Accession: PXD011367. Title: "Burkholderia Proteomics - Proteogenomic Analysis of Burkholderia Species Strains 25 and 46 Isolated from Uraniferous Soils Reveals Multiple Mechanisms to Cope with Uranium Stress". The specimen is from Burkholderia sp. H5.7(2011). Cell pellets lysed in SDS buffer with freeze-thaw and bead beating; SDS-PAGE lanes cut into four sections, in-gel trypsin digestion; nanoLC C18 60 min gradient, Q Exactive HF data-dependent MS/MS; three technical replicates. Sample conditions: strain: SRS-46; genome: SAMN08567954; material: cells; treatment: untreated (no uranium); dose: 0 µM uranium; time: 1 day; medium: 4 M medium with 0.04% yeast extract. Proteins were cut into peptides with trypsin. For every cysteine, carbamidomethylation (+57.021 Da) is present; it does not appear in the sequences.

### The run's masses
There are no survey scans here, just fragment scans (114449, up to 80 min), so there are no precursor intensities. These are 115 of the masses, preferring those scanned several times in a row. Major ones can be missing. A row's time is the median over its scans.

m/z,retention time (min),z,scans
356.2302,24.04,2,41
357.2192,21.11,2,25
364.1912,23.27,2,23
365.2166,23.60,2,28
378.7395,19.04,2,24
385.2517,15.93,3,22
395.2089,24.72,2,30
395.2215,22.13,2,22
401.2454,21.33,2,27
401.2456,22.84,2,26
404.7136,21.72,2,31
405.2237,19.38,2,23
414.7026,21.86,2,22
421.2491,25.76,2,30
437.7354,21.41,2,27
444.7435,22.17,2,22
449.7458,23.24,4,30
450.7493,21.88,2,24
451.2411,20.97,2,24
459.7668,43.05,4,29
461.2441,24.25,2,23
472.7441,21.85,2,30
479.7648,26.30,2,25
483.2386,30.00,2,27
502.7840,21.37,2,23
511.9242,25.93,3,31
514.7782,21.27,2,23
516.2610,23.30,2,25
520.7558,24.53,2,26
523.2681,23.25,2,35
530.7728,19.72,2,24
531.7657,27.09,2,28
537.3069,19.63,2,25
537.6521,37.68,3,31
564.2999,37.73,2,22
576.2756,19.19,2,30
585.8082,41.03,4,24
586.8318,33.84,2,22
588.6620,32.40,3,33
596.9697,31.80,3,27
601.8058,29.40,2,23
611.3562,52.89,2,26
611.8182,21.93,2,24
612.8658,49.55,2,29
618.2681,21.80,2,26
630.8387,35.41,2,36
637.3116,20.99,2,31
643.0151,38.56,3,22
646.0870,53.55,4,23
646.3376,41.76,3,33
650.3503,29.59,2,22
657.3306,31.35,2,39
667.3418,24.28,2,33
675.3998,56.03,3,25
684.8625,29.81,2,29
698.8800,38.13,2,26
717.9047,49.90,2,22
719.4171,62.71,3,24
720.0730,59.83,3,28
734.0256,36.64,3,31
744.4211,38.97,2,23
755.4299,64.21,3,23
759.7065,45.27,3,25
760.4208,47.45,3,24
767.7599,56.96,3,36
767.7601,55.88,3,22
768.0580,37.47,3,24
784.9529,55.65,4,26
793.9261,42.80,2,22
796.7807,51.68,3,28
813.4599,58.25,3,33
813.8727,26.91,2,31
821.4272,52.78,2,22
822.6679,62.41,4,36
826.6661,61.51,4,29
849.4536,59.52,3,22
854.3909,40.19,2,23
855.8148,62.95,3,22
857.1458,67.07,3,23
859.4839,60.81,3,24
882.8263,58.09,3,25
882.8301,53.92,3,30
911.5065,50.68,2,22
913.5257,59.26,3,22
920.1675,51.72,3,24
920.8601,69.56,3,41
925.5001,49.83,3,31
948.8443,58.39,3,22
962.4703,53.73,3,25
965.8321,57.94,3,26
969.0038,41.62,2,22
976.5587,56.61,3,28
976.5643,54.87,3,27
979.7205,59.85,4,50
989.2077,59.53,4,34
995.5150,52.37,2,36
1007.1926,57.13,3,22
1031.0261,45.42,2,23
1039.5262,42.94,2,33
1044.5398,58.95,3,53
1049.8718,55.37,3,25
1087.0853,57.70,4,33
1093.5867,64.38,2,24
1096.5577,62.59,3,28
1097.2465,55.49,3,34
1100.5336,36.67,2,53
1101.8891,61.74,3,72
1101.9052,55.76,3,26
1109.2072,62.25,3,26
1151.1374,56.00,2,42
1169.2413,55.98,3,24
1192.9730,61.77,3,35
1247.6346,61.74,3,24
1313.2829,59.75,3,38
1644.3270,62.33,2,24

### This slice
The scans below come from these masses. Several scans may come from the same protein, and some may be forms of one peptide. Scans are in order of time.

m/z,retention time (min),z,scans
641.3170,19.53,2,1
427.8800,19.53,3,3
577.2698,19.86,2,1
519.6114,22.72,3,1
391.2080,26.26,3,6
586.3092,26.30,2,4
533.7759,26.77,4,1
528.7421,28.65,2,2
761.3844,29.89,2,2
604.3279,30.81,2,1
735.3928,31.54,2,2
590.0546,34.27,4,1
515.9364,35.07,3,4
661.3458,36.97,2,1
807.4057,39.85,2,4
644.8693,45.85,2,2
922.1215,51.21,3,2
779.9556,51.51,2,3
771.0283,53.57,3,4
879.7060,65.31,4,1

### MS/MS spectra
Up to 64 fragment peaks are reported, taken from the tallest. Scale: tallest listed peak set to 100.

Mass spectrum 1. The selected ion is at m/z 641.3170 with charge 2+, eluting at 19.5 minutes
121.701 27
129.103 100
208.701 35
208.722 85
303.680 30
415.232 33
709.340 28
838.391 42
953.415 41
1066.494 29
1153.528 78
Proposed peptides: {"KSLDETSTSASR": 0.90}
Fragment annotation: 709.340 [y7], 838.391 [y8], 953.415 [y9], 1066.494 [y10], 1153.528 [y11]

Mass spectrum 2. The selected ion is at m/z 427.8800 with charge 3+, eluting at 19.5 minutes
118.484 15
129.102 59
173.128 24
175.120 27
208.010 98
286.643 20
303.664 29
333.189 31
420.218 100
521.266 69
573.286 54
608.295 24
Proposed peptides: {"KSLDETSTSASR": 0.99}
Fragment annotation: 175.120 [y1], 333.189 [y3], 420.218 [y4], 521.266 [y5], 573.286 [b5], 608.295 [y6]

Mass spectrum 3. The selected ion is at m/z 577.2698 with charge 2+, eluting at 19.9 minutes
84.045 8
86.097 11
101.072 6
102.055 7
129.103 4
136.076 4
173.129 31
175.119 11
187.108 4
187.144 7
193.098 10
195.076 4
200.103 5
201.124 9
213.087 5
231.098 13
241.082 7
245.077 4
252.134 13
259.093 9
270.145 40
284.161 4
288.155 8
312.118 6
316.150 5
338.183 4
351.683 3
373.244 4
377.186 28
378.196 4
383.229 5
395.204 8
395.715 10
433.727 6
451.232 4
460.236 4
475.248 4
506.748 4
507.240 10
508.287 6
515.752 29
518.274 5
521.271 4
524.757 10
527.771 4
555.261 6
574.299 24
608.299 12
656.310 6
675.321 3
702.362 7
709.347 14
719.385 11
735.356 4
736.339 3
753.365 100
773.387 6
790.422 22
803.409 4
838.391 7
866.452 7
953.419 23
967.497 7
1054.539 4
Against scan 2, the neutral mass is about 128.09 Da lighter. The peaks in common include that scan's y1, y5 and y6.
Proposed peptides: {"SLDETSTSASR": 0.99}
Fragment annotation: 84.045 [imm(E-H2O)], 86.097 [imm(L/I)], 102.055 [imm(E)], 173.129 [a2], 175.119 [y1], 201.124 [b2], 252.134 [y5-H2O++], 288.155 [a3], 316.150 [b3], 521.271 [y5], 608.299 [y6], 709.347 [y7], 838.391 [y8], 953.419 [y9]
Likely interfering peptide: VSTLPTGHGER (2+), giving 187.108 [b2], 555.261 [y5], 656.310 [y6], 753.365 [y7], 866.452 [y8], 967.497 [y9]

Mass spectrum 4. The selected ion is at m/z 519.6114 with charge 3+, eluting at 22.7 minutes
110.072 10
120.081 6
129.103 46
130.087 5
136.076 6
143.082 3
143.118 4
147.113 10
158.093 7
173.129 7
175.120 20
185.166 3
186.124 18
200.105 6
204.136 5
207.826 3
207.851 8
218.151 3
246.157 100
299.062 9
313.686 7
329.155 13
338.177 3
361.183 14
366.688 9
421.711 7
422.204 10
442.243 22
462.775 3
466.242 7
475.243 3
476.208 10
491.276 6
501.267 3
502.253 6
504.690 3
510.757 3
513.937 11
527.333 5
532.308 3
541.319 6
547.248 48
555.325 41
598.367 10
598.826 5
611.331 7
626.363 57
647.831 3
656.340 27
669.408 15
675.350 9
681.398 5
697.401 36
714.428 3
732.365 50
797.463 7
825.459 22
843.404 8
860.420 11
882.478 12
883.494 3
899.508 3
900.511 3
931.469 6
Proposed peptides: {"RGDLLAAQGKADDAR": 0.99}
Fragment annotation: 143.082 [internal AA], 158.093 [y1-NH3], 175.120 [y1], 186.124 [internal GK], 200.105 [internal AQ], 246.157 [y2], 313.686 [b6++], 329.155 [b3], 338.177 [y6++], 361.183 [y3], 366.688 [y7++], 421.711 [y8-H2O++], 422.204 [y8-NH3++], 442.243 [b4], 476.208 [y4], 513.937 [parent-NH3+++], 527.333 [a5], 532.308 [b11-H2O++], 541.319 [b11++], 547.248 [y5], 555.325 [b5], 598.367 [a6], 598.826 [b12++], 626.363 [b6], 647.831 [b13-NH3++], 656.340 [b13++], 669.408 [a7], 675.350 [y6], 697.401 [b7], 732.365 [y7], 797.463 [a8], 825.459 [b8], 843.404 [y8-NH3], 860.420 [y8], 882.478 [b9], 931.469 [y9]

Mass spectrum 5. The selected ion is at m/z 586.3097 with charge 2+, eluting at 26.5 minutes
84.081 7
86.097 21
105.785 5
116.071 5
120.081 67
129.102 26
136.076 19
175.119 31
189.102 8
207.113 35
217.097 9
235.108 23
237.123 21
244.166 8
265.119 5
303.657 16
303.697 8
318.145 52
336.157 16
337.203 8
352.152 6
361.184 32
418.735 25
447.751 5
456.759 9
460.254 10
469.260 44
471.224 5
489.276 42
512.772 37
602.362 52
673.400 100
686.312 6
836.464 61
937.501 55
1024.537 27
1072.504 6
Proposed peptides: {"FSTYAIKGER": 0.99}
Fragment annotation: 84.081 [imm(K-NH3)], 86.097 [imm(L/I)], 120.081 [imm(F)], 136.076 [imm(Y)], 175.119 [y1], 207.113 [a2], 217.097 [b2-H2O], 235.108 [b2], 237.123 [internal TY-CO], 265.119 [internal TY], 318.145 [b3-H2O], 336.157 [b3], 337.203 [y6++], 352.152 [internal STY], 361.184 [y3], 418.735 [y7++], 460.254 [y8-H2O++], 469.260 [y8++], 489.276 [y4], 512.772 [y9++], 602.362 [y5], 673.400 [y6], 836.464 [y7], 937.501 [y8], 1024.537 [y9]

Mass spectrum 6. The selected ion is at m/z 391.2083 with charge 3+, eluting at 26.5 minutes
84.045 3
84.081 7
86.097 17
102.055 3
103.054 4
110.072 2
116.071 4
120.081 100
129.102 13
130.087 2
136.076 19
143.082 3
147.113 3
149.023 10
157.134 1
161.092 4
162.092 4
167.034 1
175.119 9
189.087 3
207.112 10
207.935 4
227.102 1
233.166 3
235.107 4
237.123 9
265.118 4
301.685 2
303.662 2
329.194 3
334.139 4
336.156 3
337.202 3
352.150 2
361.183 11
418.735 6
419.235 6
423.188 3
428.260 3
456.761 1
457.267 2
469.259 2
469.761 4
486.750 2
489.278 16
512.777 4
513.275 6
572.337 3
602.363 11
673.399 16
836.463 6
The same neutral mass as scan 5, in a different charge state and at about the same time. Shared peaks include scan 5's y4, y5, y6, y6++, y7, y7++, y8++ and y9++.
Proposed peptides: {"FSTYAIKGER": 0.99}
Fragment annotation: 84.045 [imm(E-H2O)], 84.081 [imm(K-NH3)], 86.097 [imm(L/I)], 102.055 [imm(E)], 120.081 [imm(F)], 136.076 [imm(Y)], 161.092 [internal ST-CO], 175.119 [y1], 189.087 [internal ST], 207.112 [a2], 235.107 [b2], 237.123 [internal TY-CO], 265.118 [internal TY], 301.685 [y5++], 334.139 [internal STY-H2O], 336.156 [b3], 337.202 [y6++], 352.150 [internal STY], 361.183 [y3], 418.735 [y7++], 423.188 [internal STYA], 469.259 [y8++], 489.278 [y4], 512.777 [y9++], 602.363 [y5], 673.399 [y6], 836.463 [y7]

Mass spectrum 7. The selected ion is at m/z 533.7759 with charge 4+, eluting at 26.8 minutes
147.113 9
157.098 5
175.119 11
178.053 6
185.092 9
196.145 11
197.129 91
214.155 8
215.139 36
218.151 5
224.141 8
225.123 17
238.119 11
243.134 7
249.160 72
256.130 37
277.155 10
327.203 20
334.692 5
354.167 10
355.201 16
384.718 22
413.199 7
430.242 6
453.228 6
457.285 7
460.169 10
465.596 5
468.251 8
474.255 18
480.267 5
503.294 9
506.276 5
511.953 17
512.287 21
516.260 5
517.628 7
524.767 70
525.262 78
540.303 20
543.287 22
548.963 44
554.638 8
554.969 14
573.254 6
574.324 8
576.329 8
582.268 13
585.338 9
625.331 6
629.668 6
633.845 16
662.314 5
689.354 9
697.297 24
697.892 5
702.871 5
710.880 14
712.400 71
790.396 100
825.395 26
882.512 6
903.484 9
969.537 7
Proposed peptides: unassigned

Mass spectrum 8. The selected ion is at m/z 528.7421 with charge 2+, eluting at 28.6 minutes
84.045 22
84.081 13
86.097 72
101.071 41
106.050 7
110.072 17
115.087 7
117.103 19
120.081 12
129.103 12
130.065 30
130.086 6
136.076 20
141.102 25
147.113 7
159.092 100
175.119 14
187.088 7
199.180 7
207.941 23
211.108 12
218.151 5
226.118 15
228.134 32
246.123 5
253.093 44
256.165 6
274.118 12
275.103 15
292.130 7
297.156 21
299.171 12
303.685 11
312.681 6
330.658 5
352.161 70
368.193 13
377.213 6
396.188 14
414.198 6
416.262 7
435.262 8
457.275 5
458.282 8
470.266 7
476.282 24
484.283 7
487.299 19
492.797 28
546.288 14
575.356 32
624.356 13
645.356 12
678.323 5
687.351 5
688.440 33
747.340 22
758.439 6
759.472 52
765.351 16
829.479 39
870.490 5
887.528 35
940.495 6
Proposed peptides: {"DHVPTQSWS": 0.98}
Fragment annotation: 84.045 [imm(Q-NH3)], 101.071 [imm(Q)], 106.050 [y1], 110.072 [imm(H)], 159.092 [imm(W)], 253.093 [b2], 274.118 [y2-H2O], 292.130 [y2], 330.658 [b6-H2O++], 352.161 [b3], 414.198 [internal PTQS], 678.323 [b6], 747.340 [b7-H2O], 765.351 [b7]
Likely interfering peptide: VQALVDNVAK (2+), giving 147.113 [y1], 218.151 [y2], 228.134 [b2], 299.171 [b3], 546.288 [y5], 645.356 [y6], 758.439 [y7], 829.479 [y8]

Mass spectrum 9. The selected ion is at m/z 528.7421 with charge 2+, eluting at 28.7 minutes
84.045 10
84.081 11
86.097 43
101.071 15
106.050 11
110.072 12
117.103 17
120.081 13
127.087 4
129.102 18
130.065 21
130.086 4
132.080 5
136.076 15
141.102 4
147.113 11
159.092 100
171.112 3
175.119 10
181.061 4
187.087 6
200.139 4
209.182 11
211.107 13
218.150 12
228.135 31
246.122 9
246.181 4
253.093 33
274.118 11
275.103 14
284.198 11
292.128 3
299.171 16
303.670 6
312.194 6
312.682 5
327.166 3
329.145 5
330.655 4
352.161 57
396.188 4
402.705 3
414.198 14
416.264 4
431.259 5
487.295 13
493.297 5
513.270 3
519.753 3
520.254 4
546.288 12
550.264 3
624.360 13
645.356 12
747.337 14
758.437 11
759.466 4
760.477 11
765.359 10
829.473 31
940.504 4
Same precursor as scan 8 and at about the same time. The peaks in common include scan 8's b2, b3, b7, y1 and y2.
Proposed peptides: {"DHVPTQSWS": 0.98}
Fragment annotation: 84.045 [imm(Q-NH3)], 101.071 [imm(Q)], 106.050 [y1], 110.072 [imm(H)], 159.092 [imm(W)], 253.093 [b2], 274.118 [y2-H2O], 292.128 [y2], 327.166 [internal PTQ], 330.655 [b6-H2O++], 352.161 [b3], 414.198 [internal PTQS], 550.264 [b5], 747.337 [b7-H2O], 765.359 [b7]
Likely interfering peptide: VQALVDNVAK (2+), giving 147.113 [y1], 218.150 [y2], 228.135 [b2], 299.171 [b3], 431.259 [y4], 546.288 [y5], 645.356 [y6], 758.437 [y7], 829.473 [y8]

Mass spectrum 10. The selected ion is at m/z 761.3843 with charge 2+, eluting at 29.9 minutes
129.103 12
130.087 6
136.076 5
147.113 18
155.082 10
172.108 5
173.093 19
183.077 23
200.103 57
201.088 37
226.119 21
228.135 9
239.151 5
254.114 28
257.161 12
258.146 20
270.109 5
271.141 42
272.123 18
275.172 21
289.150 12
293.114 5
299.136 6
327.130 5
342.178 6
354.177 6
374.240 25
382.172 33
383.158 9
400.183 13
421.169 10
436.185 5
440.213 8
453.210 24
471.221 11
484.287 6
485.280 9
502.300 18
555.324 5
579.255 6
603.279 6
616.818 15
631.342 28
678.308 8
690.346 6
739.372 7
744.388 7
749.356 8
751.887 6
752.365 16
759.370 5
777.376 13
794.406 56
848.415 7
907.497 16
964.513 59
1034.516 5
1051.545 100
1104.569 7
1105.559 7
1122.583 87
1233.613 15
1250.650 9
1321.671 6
Proposed peptides: {"QAAEASGLYEQVQK": 0.99}
Fragment annotation: 129.103 [y1-H2O], 130.087 [y1-NH3], 136.076 [imm(Y)], 147.113 [y1], 172.108 [a2], 173.093 [internal AE-CO], 183.077 [b2-NH3], 200.103 [b2], 201.088 [internal AE], 228.135 [internal QV], 254.114 [b3-NH3], 257.161 [y2-H2O], 258.146 [y2-NH3], 271.141 [b3], 272.123 [internal AAE], 275.172 [y2], 293.114 [internal YE], 374.240 [y3], 382.172 [b4-H2O], 383.158 [b4-NH3], 400.183 [b4], 421.169 [internal YEQ], 453.210 [b5-H2O], 471.221 [b5], 484.287 [y4-H2O], 502.300 [y4], 631.342 [y5], 777.376 [y6-NH3], 794.406 [y6], 907.497 [y7], 964.513 [y8], 1034.516 [y9-NH3], 1051.545 [y9], 1104.569 [y10-H2O], 1105.559 [y10-NH3], 1122.583 [y10], 1233.613 [y11-H2O]

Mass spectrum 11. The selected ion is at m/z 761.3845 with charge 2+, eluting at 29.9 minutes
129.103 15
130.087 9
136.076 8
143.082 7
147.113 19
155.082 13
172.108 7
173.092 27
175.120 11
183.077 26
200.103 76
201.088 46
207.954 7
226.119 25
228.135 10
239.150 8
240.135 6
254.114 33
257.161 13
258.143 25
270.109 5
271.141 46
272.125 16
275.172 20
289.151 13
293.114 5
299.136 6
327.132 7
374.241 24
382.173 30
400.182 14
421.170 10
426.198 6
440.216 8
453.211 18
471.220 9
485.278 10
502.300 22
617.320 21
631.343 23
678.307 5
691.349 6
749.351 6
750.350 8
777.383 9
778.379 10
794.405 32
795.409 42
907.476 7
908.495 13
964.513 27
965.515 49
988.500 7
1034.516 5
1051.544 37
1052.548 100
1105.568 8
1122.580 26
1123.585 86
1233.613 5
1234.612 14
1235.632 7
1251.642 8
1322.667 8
Same precursor as scan 10 and at about the same time. Recurring here: scan 10's y2, y3, y4, y5, y6, y8, y9 and y10.
Proposed peptides: {"QAAEASGLYEQVQK": 0.99}
Fragment annotation: 129.103 [y1-H2O], 130.087 [y1-NH3], 136.076 [imm(Y)], 143.082 [internal AA], 147.113 [y1], 172.108 [a2], 173.092 [internal AE-CO], 183.077 [b2-NH3], 200.103 [b2], 201.088 [internal AE], 228.135 [internal QV], 254.114 [b3-NH3], 257.161 [y2-H2O], 258.143 [y2-NH3], 271.141 [b3], 272.125 [internal AAE], 275.172 [y2], 293.114 [internal YE], 374.241 [y3], 382.173 [b4-H2O], 400.182 [b4], 421.170 [internal YEQ], 453.211 [b5-H2O], 471.220 [b5], 485.278 [y4-NH3], 502.300 [y4], 631.343 [y5], 777.383 [y6-NH3], 794.405 [y6], 964.513 [y8], 1034.516 [y9-NH3], 1051.544 [y9], 1122.580 [y10], 1233.613 [y11-H2O], 1322.667 [y12]

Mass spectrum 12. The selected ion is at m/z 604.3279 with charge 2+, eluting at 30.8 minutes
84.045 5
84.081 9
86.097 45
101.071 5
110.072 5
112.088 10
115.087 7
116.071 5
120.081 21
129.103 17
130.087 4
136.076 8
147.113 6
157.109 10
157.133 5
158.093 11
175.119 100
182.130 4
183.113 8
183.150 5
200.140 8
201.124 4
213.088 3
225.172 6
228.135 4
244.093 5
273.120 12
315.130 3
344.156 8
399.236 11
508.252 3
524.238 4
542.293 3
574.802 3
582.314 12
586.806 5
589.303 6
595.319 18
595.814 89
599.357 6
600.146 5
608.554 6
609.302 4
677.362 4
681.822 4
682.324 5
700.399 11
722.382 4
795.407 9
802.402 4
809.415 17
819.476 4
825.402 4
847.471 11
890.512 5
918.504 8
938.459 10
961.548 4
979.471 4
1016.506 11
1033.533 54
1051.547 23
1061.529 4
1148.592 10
Proposed peptides: {"RLESLTFADR": 0.99}
Fragment annotation: 84.045 [imm(E-H2O)], 86.097 [imm(L/I)], 112.088 [imm(R-NH3)], 120.081 [imm(F)], 157.109 [y1-H2O], 158.093 [y1-NH3], 175.119 [y1], 183.113 [internal SL-H2O], 201.124 [internal SL], 273.120 [y2-NH3], 344.156 [y3-NH3], 399.236 [b3], 508.252 [y4], 595.319 [parent-H2O++], 595.814 [parent-NH3++], 599.357 [b5], 609.302 [y5], 700.399 [b6], 722.382 [y6], 809.415 [y7], 819.476 [a7], 847.471 [b7], 890.512 [a8], 918.504 [b8], 938.459 [y8], 1016.506 [b9-NH3], 1033.533 [b9], 1051.547 [y9]

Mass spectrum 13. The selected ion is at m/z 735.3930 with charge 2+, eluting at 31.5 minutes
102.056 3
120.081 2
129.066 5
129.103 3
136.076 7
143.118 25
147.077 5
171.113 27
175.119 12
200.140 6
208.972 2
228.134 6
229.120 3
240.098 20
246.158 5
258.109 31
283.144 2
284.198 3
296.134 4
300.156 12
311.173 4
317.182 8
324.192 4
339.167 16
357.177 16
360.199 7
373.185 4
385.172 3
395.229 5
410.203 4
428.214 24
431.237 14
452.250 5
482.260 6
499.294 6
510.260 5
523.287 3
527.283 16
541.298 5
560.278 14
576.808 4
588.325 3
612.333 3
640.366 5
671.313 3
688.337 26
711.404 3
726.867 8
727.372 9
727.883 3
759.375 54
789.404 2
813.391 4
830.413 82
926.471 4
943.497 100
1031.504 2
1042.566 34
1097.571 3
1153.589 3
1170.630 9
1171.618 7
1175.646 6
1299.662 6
Proposed peptides: {"AVEQVLAAQEANAR": 0.99}
Fragment annotation: 102.056 [imm(E)], 143.118 [a2], 171.113 [b2], 175.119 [y1], 200.140 [internal QV-CO], 228.134 [internal QV], 229.120 [internal VE], 240.098 [internal EQ-H2O], 246.158 [y2], 258.109 [internal EQ], 284.198 [internal VLA], 300.156 [b3], 339.167 [internal VEQ-H2O], 357.177 [internal VEQ], 360.199 [y3], 410.203 [b4-H2O], 428.214 [b4], 431.237 [y4], 510.260 [b5-NH3], 527.283 [b5], 560.278 [y5], 576.808 [y11-H2O++], 640.366 [b6], 671.313 [y6-NH3], 688.337 [y6], 711.404 [b7], 759.375 [y7], 813.391 [y8-NH3], 830.413 [y8], 926.471 [y9-NH3], 943.497 [y9], 1042.566 [y10], 1153.589 [y11-NH3], 1170.630 [y11], 1299.662 [y12]

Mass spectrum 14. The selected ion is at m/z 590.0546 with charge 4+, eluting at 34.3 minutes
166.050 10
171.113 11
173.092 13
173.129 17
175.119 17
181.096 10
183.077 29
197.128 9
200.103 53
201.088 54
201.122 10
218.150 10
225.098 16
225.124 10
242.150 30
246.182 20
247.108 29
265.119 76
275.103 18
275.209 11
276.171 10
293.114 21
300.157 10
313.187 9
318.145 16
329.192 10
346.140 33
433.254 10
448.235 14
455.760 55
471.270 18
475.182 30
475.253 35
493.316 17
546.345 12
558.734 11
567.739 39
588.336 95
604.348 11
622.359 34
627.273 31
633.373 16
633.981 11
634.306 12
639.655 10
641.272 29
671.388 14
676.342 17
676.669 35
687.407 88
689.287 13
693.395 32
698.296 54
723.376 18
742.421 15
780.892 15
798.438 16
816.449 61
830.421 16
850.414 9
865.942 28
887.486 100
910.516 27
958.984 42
Proposed peptides: {"AQLQWAVDHAKDDEYKQIAK": 0.90}
Fragment annotation: 183.077 [b2-NH3], 200.103 [b2], 201.122 [y2-NH3], 218.150 [y2], 313.187 [b3], 639.655 [y16+++], 723.376 [y12++], 780.892 [y13++], 830.421 [y14++], 865.942 [y15++], 958.984 [y16++]
Likely interfering peptide: EYAEVLNDVK (2+), giving 246.182 [y2], 293.114 [b2], 475.253 [y4], 588.336 [y5], 687.407 [y6], 816.449 [y7], 887.486 [y8]

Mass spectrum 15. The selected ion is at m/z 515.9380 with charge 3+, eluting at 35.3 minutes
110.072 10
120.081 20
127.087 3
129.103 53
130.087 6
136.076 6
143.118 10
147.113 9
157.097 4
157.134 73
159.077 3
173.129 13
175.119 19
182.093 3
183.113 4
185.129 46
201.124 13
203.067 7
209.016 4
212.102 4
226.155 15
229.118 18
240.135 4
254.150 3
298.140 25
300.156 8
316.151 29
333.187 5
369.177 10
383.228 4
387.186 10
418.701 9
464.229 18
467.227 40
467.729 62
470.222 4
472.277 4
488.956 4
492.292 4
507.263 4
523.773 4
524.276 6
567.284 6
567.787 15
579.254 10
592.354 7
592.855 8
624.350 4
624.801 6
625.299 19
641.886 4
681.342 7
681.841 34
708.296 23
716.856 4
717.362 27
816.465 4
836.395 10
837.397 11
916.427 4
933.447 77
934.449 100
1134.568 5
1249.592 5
Proposed peptides: {"LALDSLPKEDMSAR": 0.99}
Fragment annotation: 157.134 [a2], 175.119 [y1], 185.129 [b2], 298.140 [internal LDS-H2O], 300.156 [internal ALD], 316.151 [internal LDS], 333.187 [y3], 387.186 [internal ALDS], 418.701 [y7++], 464.229 [y4], 467.227 [y8++], 470.222 [internal PKED], 523.773 [y9++], 567.284 [y10++], 579.254 [y5], 624.801 [y11++], 681.342 [y12++], 708.296 [y6], 716.856 [y13++], 836.395 [y7], 916.427 [y8-NH3], 933.447 [y8]

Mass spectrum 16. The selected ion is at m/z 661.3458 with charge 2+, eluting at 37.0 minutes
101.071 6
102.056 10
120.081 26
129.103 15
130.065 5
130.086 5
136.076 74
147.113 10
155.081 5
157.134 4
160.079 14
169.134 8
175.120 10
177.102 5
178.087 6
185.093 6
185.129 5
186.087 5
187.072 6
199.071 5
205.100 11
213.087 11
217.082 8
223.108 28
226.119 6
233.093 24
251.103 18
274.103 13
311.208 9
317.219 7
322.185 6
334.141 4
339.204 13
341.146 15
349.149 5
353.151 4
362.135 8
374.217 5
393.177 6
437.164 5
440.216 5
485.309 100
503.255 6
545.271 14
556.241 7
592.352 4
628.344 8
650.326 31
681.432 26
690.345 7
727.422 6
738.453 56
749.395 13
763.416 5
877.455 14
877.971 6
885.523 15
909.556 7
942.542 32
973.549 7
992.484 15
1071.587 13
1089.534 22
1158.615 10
Proposed peptides: {"YSEGFGPVPAGIK": 0.99}
Fragment annotation: 102.056 [imm(E)], 120.081 [imm(F)], 129.103 [y1-H2O], 130.086 [y1-NH3], 136.076 [imm(Y)], 147.113 [y1], 155.081 [internal GP], 177.102 [internal GF-CO], 187.072 [internal EG], 199.071 [internal SE-H2O], 205.100 [internal GF], 217.082 [internal SE], 223.108 [a2], 226.119 [internal PAG], 233.093 [b2-H2O], 251.103 [b2], 274.103 [internal SEG], 317.219 [y3], 334.141 [internal EGF], 339.204 [internal PAGI], 362.135 [b3-H2O], 437.164 [b4], 485.309 [y5], 681.432 [y7], 738.453 [y8], 885.523 [y9], 942.542 [y10], 1071.587 [y11], 1158.615 [y12]
Likely interfering peptide: MTPDQVFEQAR (2+), giving 175.120 [y1], 374.217 [y3], 503.255 [y4], 650.326 [y5], 749.395 [y6], 877.455 [y7], 992.484 [y8], 1089.534 [y9]

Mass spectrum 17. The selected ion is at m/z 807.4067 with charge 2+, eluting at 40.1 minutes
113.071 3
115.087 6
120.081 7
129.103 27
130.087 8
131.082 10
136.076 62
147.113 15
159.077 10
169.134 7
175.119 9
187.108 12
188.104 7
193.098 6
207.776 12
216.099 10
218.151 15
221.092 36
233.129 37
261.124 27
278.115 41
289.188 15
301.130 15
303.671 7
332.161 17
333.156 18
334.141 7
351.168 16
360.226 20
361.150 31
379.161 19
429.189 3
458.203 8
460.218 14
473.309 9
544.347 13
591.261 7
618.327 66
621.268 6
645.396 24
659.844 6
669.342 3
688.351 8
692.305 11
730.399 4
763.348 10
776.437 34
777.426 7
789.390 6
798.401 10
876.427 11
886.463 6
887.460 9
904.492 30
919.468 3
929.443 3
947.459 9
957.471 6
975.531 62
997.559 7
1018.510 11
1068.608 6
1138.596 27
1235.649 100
Proposed peptides: {"YGGTPYAQMTALAAAK": 0.99}
Fragment annotation: 129.103 [y1-H2O], 130.087 [y1-NH3], 131.082 [internal GT-CO], 136.076 [imm(Y)], 147.113 [y1], 159.077 [internal GT], 193.098 [a2], 216.099 [internal GGT], 218.151 [y2], 221.092 [b2], 233.129 [internal PY-CO], 261.124 [internal PY], 278.115 [b3], 289.188 [y3], 332.161 [internal PYA], 351.168 [a4], 360.226 [y4], 361.150 [b4-H2O], 379.161 [b4], 458.203 [b5-H2O], 460.218 [internal PYAQ], 473.309 [y5], 544.347 [y6], 591.261 [internal PYAQM], 618.327 [y12++], 621.268 [b6-H2O], 645.396 [y7], 659.844 [y13-H2O++], 688.351 [y14-H2O++], 692.305 [b7-H2O], 776.437 [y8], 798.401 [parent-H2O++], 887.460 [y9-NH3], 904.492 [y9], 975.531 [y10], 1138.596 [y11], 1235.649 [y12]

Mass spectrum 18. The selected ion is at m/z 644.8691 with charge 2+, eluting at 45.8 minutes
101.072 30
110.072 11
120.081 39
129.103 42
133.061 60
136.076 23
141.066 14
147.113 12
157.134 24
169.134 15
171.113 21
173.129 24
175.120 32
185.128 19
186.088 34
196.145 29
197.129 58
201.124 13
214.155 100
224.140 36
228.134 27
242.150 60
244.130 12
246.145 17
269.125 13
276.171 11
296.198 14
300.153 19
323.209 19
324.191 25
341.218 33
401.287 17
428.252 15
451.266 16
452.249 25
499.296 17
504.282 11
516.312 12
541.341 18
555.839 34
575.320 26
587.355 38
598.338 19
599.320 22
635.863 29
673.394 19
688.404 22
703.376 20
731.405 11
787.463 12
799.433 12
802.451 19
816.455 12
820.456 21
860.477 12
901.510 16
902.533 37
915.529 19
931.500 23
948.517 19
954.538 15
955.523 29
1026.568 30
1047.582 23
Proposed peptides: {"QLVQFKLDALGG": 0.99}
Fragment annotation: 101.072 [a1], 120.081 [imm(F)], 133.061 [y2], 157.134 [internal AL-CO], 171.113 [internal LG], 185.128 [internal AL], 214.155 [a2], 224.140 [b2-H2O], 228.134 [y3-H2O], 242.150 [b2], 246.145 [y3], 276.171 [internal FK], 300.153 [internal LDA], 323.209 [b3-H2O], 324.191 [b3-NH3], 341.218 [b3], 428.252 [internal KLDA], 451.266 [b4-H2O], 452.249 [b4-NH3], 504.282 [internal FKLD], 598.338 [b5-H2O], 599.320 [b5-NH3], 635.863 [parent-H2O++], 673.394 [y7], 802.451 [y8-H2O], 820.456 [y8], 948.517 [y9], 954.538 [b8-H2O], 955.523 [b8-NH3], 1026.568 [b9-NH3], 1047.582 [y10]

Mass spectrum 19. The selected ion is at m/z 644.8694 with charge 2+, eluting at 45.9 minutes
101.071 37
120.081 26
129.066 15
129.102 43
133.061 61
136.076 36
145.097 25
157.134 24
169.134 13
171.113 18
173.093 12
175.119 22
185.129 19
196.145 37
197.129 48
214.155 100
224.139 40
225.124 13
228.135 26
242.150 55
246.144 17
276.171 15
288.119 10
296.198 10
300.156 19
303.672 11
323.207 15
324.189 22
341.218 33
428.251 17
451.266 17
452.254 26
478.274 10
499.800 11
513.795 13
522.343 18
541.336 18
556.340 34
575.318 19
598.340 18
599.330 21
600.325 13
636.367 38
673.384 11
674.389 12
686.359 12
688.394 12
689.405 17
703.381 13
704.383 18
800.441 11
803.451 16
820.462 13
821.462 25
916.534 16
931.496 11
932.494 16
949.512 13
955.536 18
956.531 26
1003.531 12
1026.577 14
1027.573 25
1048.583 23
The same precursor as scan 18 and at about the same time. Recurring here: scan 18's b2, b3, y2, y3, y7 and y8.
Proposed peptides: {"QLVQFKLDALGG": 0.99}
Fragment annotation: 101.071 [a1], 120.081 [imm(F)], 133.061 [y2], 157.134 [internal AL-CO], 171.113 [internal LG], 185.129 [internal AL], 214.155 [a2], 224.139 [b2-H2O], 225.124 [b2-NH3], 228.135 [y3-H2O], 242.150 [b2], 246.144 [y3], 276.171 [internal FK], 300.156 [internal LDA], 323.207 [b3-H2O], 324.189 [b3-NH3], 341.218 [b3], 428.251 [internal KLDA], 451.266 [b4-H2O], 452.254 [b4-NH3], 478.274 [b8-NH3++], 513.795 [b9-NH3++], 598.340 [b5-H2O], 599.330 [b5-NH3], 673.384 [y7], 820.462 [y8], 931.496 [y9-NH3], 955.536 [b8-NH3], 1026.577 [b9-NH3]

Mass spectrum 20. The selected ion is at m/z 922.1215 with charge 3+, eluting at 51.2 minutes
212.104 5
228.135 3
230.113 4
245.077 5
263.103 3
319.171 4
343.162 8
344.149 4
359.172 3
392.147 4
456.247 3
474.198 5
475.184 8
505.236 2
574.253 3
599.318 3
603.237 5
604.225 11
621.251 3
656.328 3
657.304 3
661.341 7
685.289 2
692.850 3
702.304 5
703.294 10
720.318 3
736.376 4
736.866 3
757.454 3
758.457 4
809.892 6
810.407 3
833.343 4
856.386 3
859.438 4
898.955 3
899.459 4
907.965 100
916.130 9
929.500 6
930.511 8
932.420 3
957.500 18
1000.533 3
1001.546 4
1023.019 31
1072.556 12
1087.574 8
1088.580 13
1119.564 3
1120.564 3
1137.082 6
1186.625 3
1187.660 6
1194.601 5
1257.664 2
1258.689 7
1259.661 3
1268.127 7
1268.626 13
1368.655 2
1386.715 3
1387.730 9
Proposed peptides: {"QTFDEVMVPVFSPAPFVPDRGEGSR": 0.99}
Fragment annotation: 212.104 [b2-H2O], 230.113 [b2], 245.077 [internal DE], 263.103 [internal FD], 319.171 [y3], 359.172 [b3-H2O], 392.147 [internal FDE], 474.198 [b4-H2O], 475.184 [b4-NH3], 505.236 [y5], 599.318 [internal PVFSPA], 603.237 [b5-H2O], 604.225 [b5-NH3], 621.251 [b5], 661.341 [y6], 692.850 [y13++], 702.304 [b6-H2O], 703.294 [b6-NH3], 720.318 [b6], 736.376 [y14++], 809.892 [y15++], 833.343 [b7-H2O], 856.386 [y8-NH3], 859.438 [y16++], 898.955 [y17-H2O++], 899.459 [y17-NH3++], 907.965 [y17++], 916.130 [parent-H2O+++], 932.420 [b8-H2O], 957.500 [y18++], 1023.019 [y19++], 1072.556 [y20++], 1119.564 [y10], 1120.564 [y10 isotope], 1137.082 [y21++], 1194.601 [y22++], 1268.127 [y23++], 1268.626 [y23++ isotope]
Likely interfering peptide: DLNIEAVSAGDGIIEGIR (2+), giving 343.162 [b3], 456.247 [b4], 656.328 [b6], 757.454 [y7], 1087.574 [y11]

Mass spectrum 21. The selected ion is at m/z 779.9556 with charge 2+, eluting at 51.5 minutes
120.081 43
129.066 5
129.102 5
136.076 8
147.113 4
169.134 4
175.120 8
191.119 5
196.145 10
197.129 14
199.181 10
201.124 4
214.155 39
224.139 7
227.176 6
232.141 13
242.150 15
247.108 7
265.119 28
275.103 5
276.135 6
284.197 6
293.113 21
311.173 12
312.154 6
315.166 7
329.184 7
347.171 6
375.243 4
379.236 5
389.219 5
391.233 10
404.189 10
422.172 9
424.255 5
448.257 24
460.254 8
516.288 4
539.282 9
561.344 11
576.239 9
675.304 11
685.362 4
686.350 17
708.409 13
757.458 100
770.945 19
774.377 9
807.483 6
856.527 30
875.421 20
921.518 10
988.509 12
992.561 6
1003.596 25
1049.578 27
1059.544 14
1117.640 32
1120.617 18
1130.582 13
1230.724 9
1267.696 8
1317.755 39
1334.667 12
Proposed peptides: {"QISLNFVPTAILSR": 0.99}
Fragment annotation: 120.081 [imm(F)], 169.134 [internal VP-CO], 175.120 [y1], 197.129 [internal VP], 201.124 [internal IS], 214.155 [a2], 224.139 [b2-H2O], 242.150 [b2], 311.173 [b3-H2O], 312.154 [b3-NH3], 315.166 [internal SLN], 329.184 [b3], 379.236 [y7++], 424.255 [b4-H2O], 539.282 [b5-NH3], 685.362 [b6-H2O], 686.350 [b6-NH3], 757.458 [y7], 770.945 [parent-H2O++], 856.527 [y8], 1003.596 [y9], 1117.640 [y10], 1230.724 [y11], 1317.755 [y12]
Likely interfering peptide: ILGFAALTVVGDGDGR (2+), giving 227.176 [b2], 232.141 [y2], 284.197 [b3], 347.171 [y3], 404.189 [y4], 576.239 [y6], 675.304 [y7], 774.377 [y8], 875.421 [y9], 988.509 [y10], 1059.544 [y11], 1130.582 [y12], 1334.667 [y14]

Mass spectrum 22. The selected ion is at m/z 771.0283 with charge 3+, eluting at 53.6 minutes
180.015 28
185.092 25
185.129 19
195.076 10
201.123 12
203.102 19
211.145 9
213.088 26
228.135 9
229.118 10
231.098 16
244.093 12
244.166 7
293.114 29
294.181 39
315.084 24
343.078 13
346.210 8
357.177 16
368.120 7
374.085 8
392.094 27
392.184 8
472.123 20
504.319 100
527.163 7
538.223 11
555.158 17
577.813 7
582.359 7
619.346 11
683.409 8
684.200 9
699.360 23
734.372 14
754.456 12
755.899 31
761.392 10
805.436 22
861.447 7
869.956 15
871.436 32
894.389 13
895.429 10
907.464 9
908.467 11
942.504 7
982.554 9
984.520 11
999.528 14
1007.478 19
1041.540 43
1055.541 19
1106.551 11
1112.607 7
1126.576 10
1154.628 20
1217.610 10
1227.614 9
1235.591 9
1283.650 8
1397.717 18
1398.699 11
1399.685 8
Proposed peptides: not identified

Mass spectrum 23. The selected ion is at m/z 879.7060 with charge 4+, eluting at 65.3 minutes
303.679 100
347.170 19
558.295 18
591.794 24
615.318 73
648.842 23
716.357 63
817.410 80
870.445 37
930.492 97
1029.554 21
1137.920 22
Proposed peptides: {"LIQDDAATISATLVELVDTAGCDLVLTTGGTGPAR selected as M+1": 0.55}
Fragment annotation: 558.295 [y6], 615.318 [y7], 716.357 [y8], 817.410 [y9], 930.492 [y10], 1029.554 [y11]

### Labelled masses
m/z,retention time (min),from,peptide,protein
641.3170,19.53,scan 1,KSLDETSTSASR,Alpha-ketoglutarate permease (A0AA89CJQ0)
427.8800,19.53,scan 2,KSLDETSTSASR,Alpha-ketoglutarate permease (A0AA89CJQ0)
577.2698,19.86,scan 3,SLDETSTSASR,Alpha-ketoglutarate permease (A0AA89CJQ0)
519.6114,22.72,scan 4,RGDLLAAQGKADDAR,Ancillary SecYEG translocon subunit (A0A102LMW9)
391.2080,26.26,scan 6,FSTYAIKGER,panD
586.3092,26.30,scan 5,FSTYAIKGER,panD
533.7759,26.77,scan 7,unknown,-
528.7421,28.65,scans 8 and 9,DHVPTQSWS,panD
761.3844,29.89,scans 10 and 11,QAAEASGLYEQVQK,Ancillary SecYEG translocon subunit (A0A102LMW9) (or a close relative)
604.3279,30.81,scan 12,RLESLTFADR,argD
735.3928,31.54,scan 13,AVEQVLAAQEANAR,argD
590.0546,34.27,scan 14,AQLQWAVDHAKDDEYKQIAK,Ancillary SecYEG translocon subunit (A0A102LMW9)
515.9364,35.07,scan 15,LALDSLPKEDMSAR,Ancillary SecYEG translocon subunit (A0A102LMW9)
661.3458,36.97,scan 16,YSEGFGPVPAGIK,a variant or close relative of argD
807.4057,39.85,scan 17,YGGTPYAQMTALAAAK,Ancillary SecYEG translocon subunit (A0A102LMW9)
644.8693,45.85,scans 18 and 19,QLVQFKLDALGG,a variant or close relative of Ancillary SecYEG translocon subunit (A0A102LMW9)
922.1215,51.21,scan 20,QTFDEVMVPVFSPAPFVPDRGEGSR,argD
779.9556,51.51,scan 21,QISLNFVPTAILSR,Molybdopterin adenylyltransferase (A0A1B4PQ67)
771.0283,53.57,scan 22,unknown,-
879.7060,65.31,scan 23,LIQDDAATISATLVELVDTAGCDLVLTTGGTGPAR selected as M+1 (uncertain),"Molybdopterin adenylyltransferase (A0A1B4PQ67), if the peptide is right"

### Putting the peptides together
- Scans 1, 2 and 3: 2 peptides of Alpha-ketoglutarate permease (DM43_3559, A0AA89CJQ0, Burkholderia cepacia). These scans cover residues 214-225 of its 434 residues.
- Scans 4, 10, 11, 14, 15, 17, 18 and 19: 6 peptides of Ancillary SecYEG translocon subunit (WI38_02320, A0A102LMW9, Burkholderia ubonensis) or of its close relatives.
- Scans 5, 6, 8 and 9: 2 peptides of Aspartate 1-decarboxylase (panD, A0AA88ZAQ5, Burkholderia cepacia). These scans cover residues 55-64 and 120-128 of its 128 residues.
- Scans 12, 13, 16 and 20: 4 peptides of Acetylornithine aminotransferase (argD, A0A107EVB7, Burkholderia ubonensis) or of its close relatives.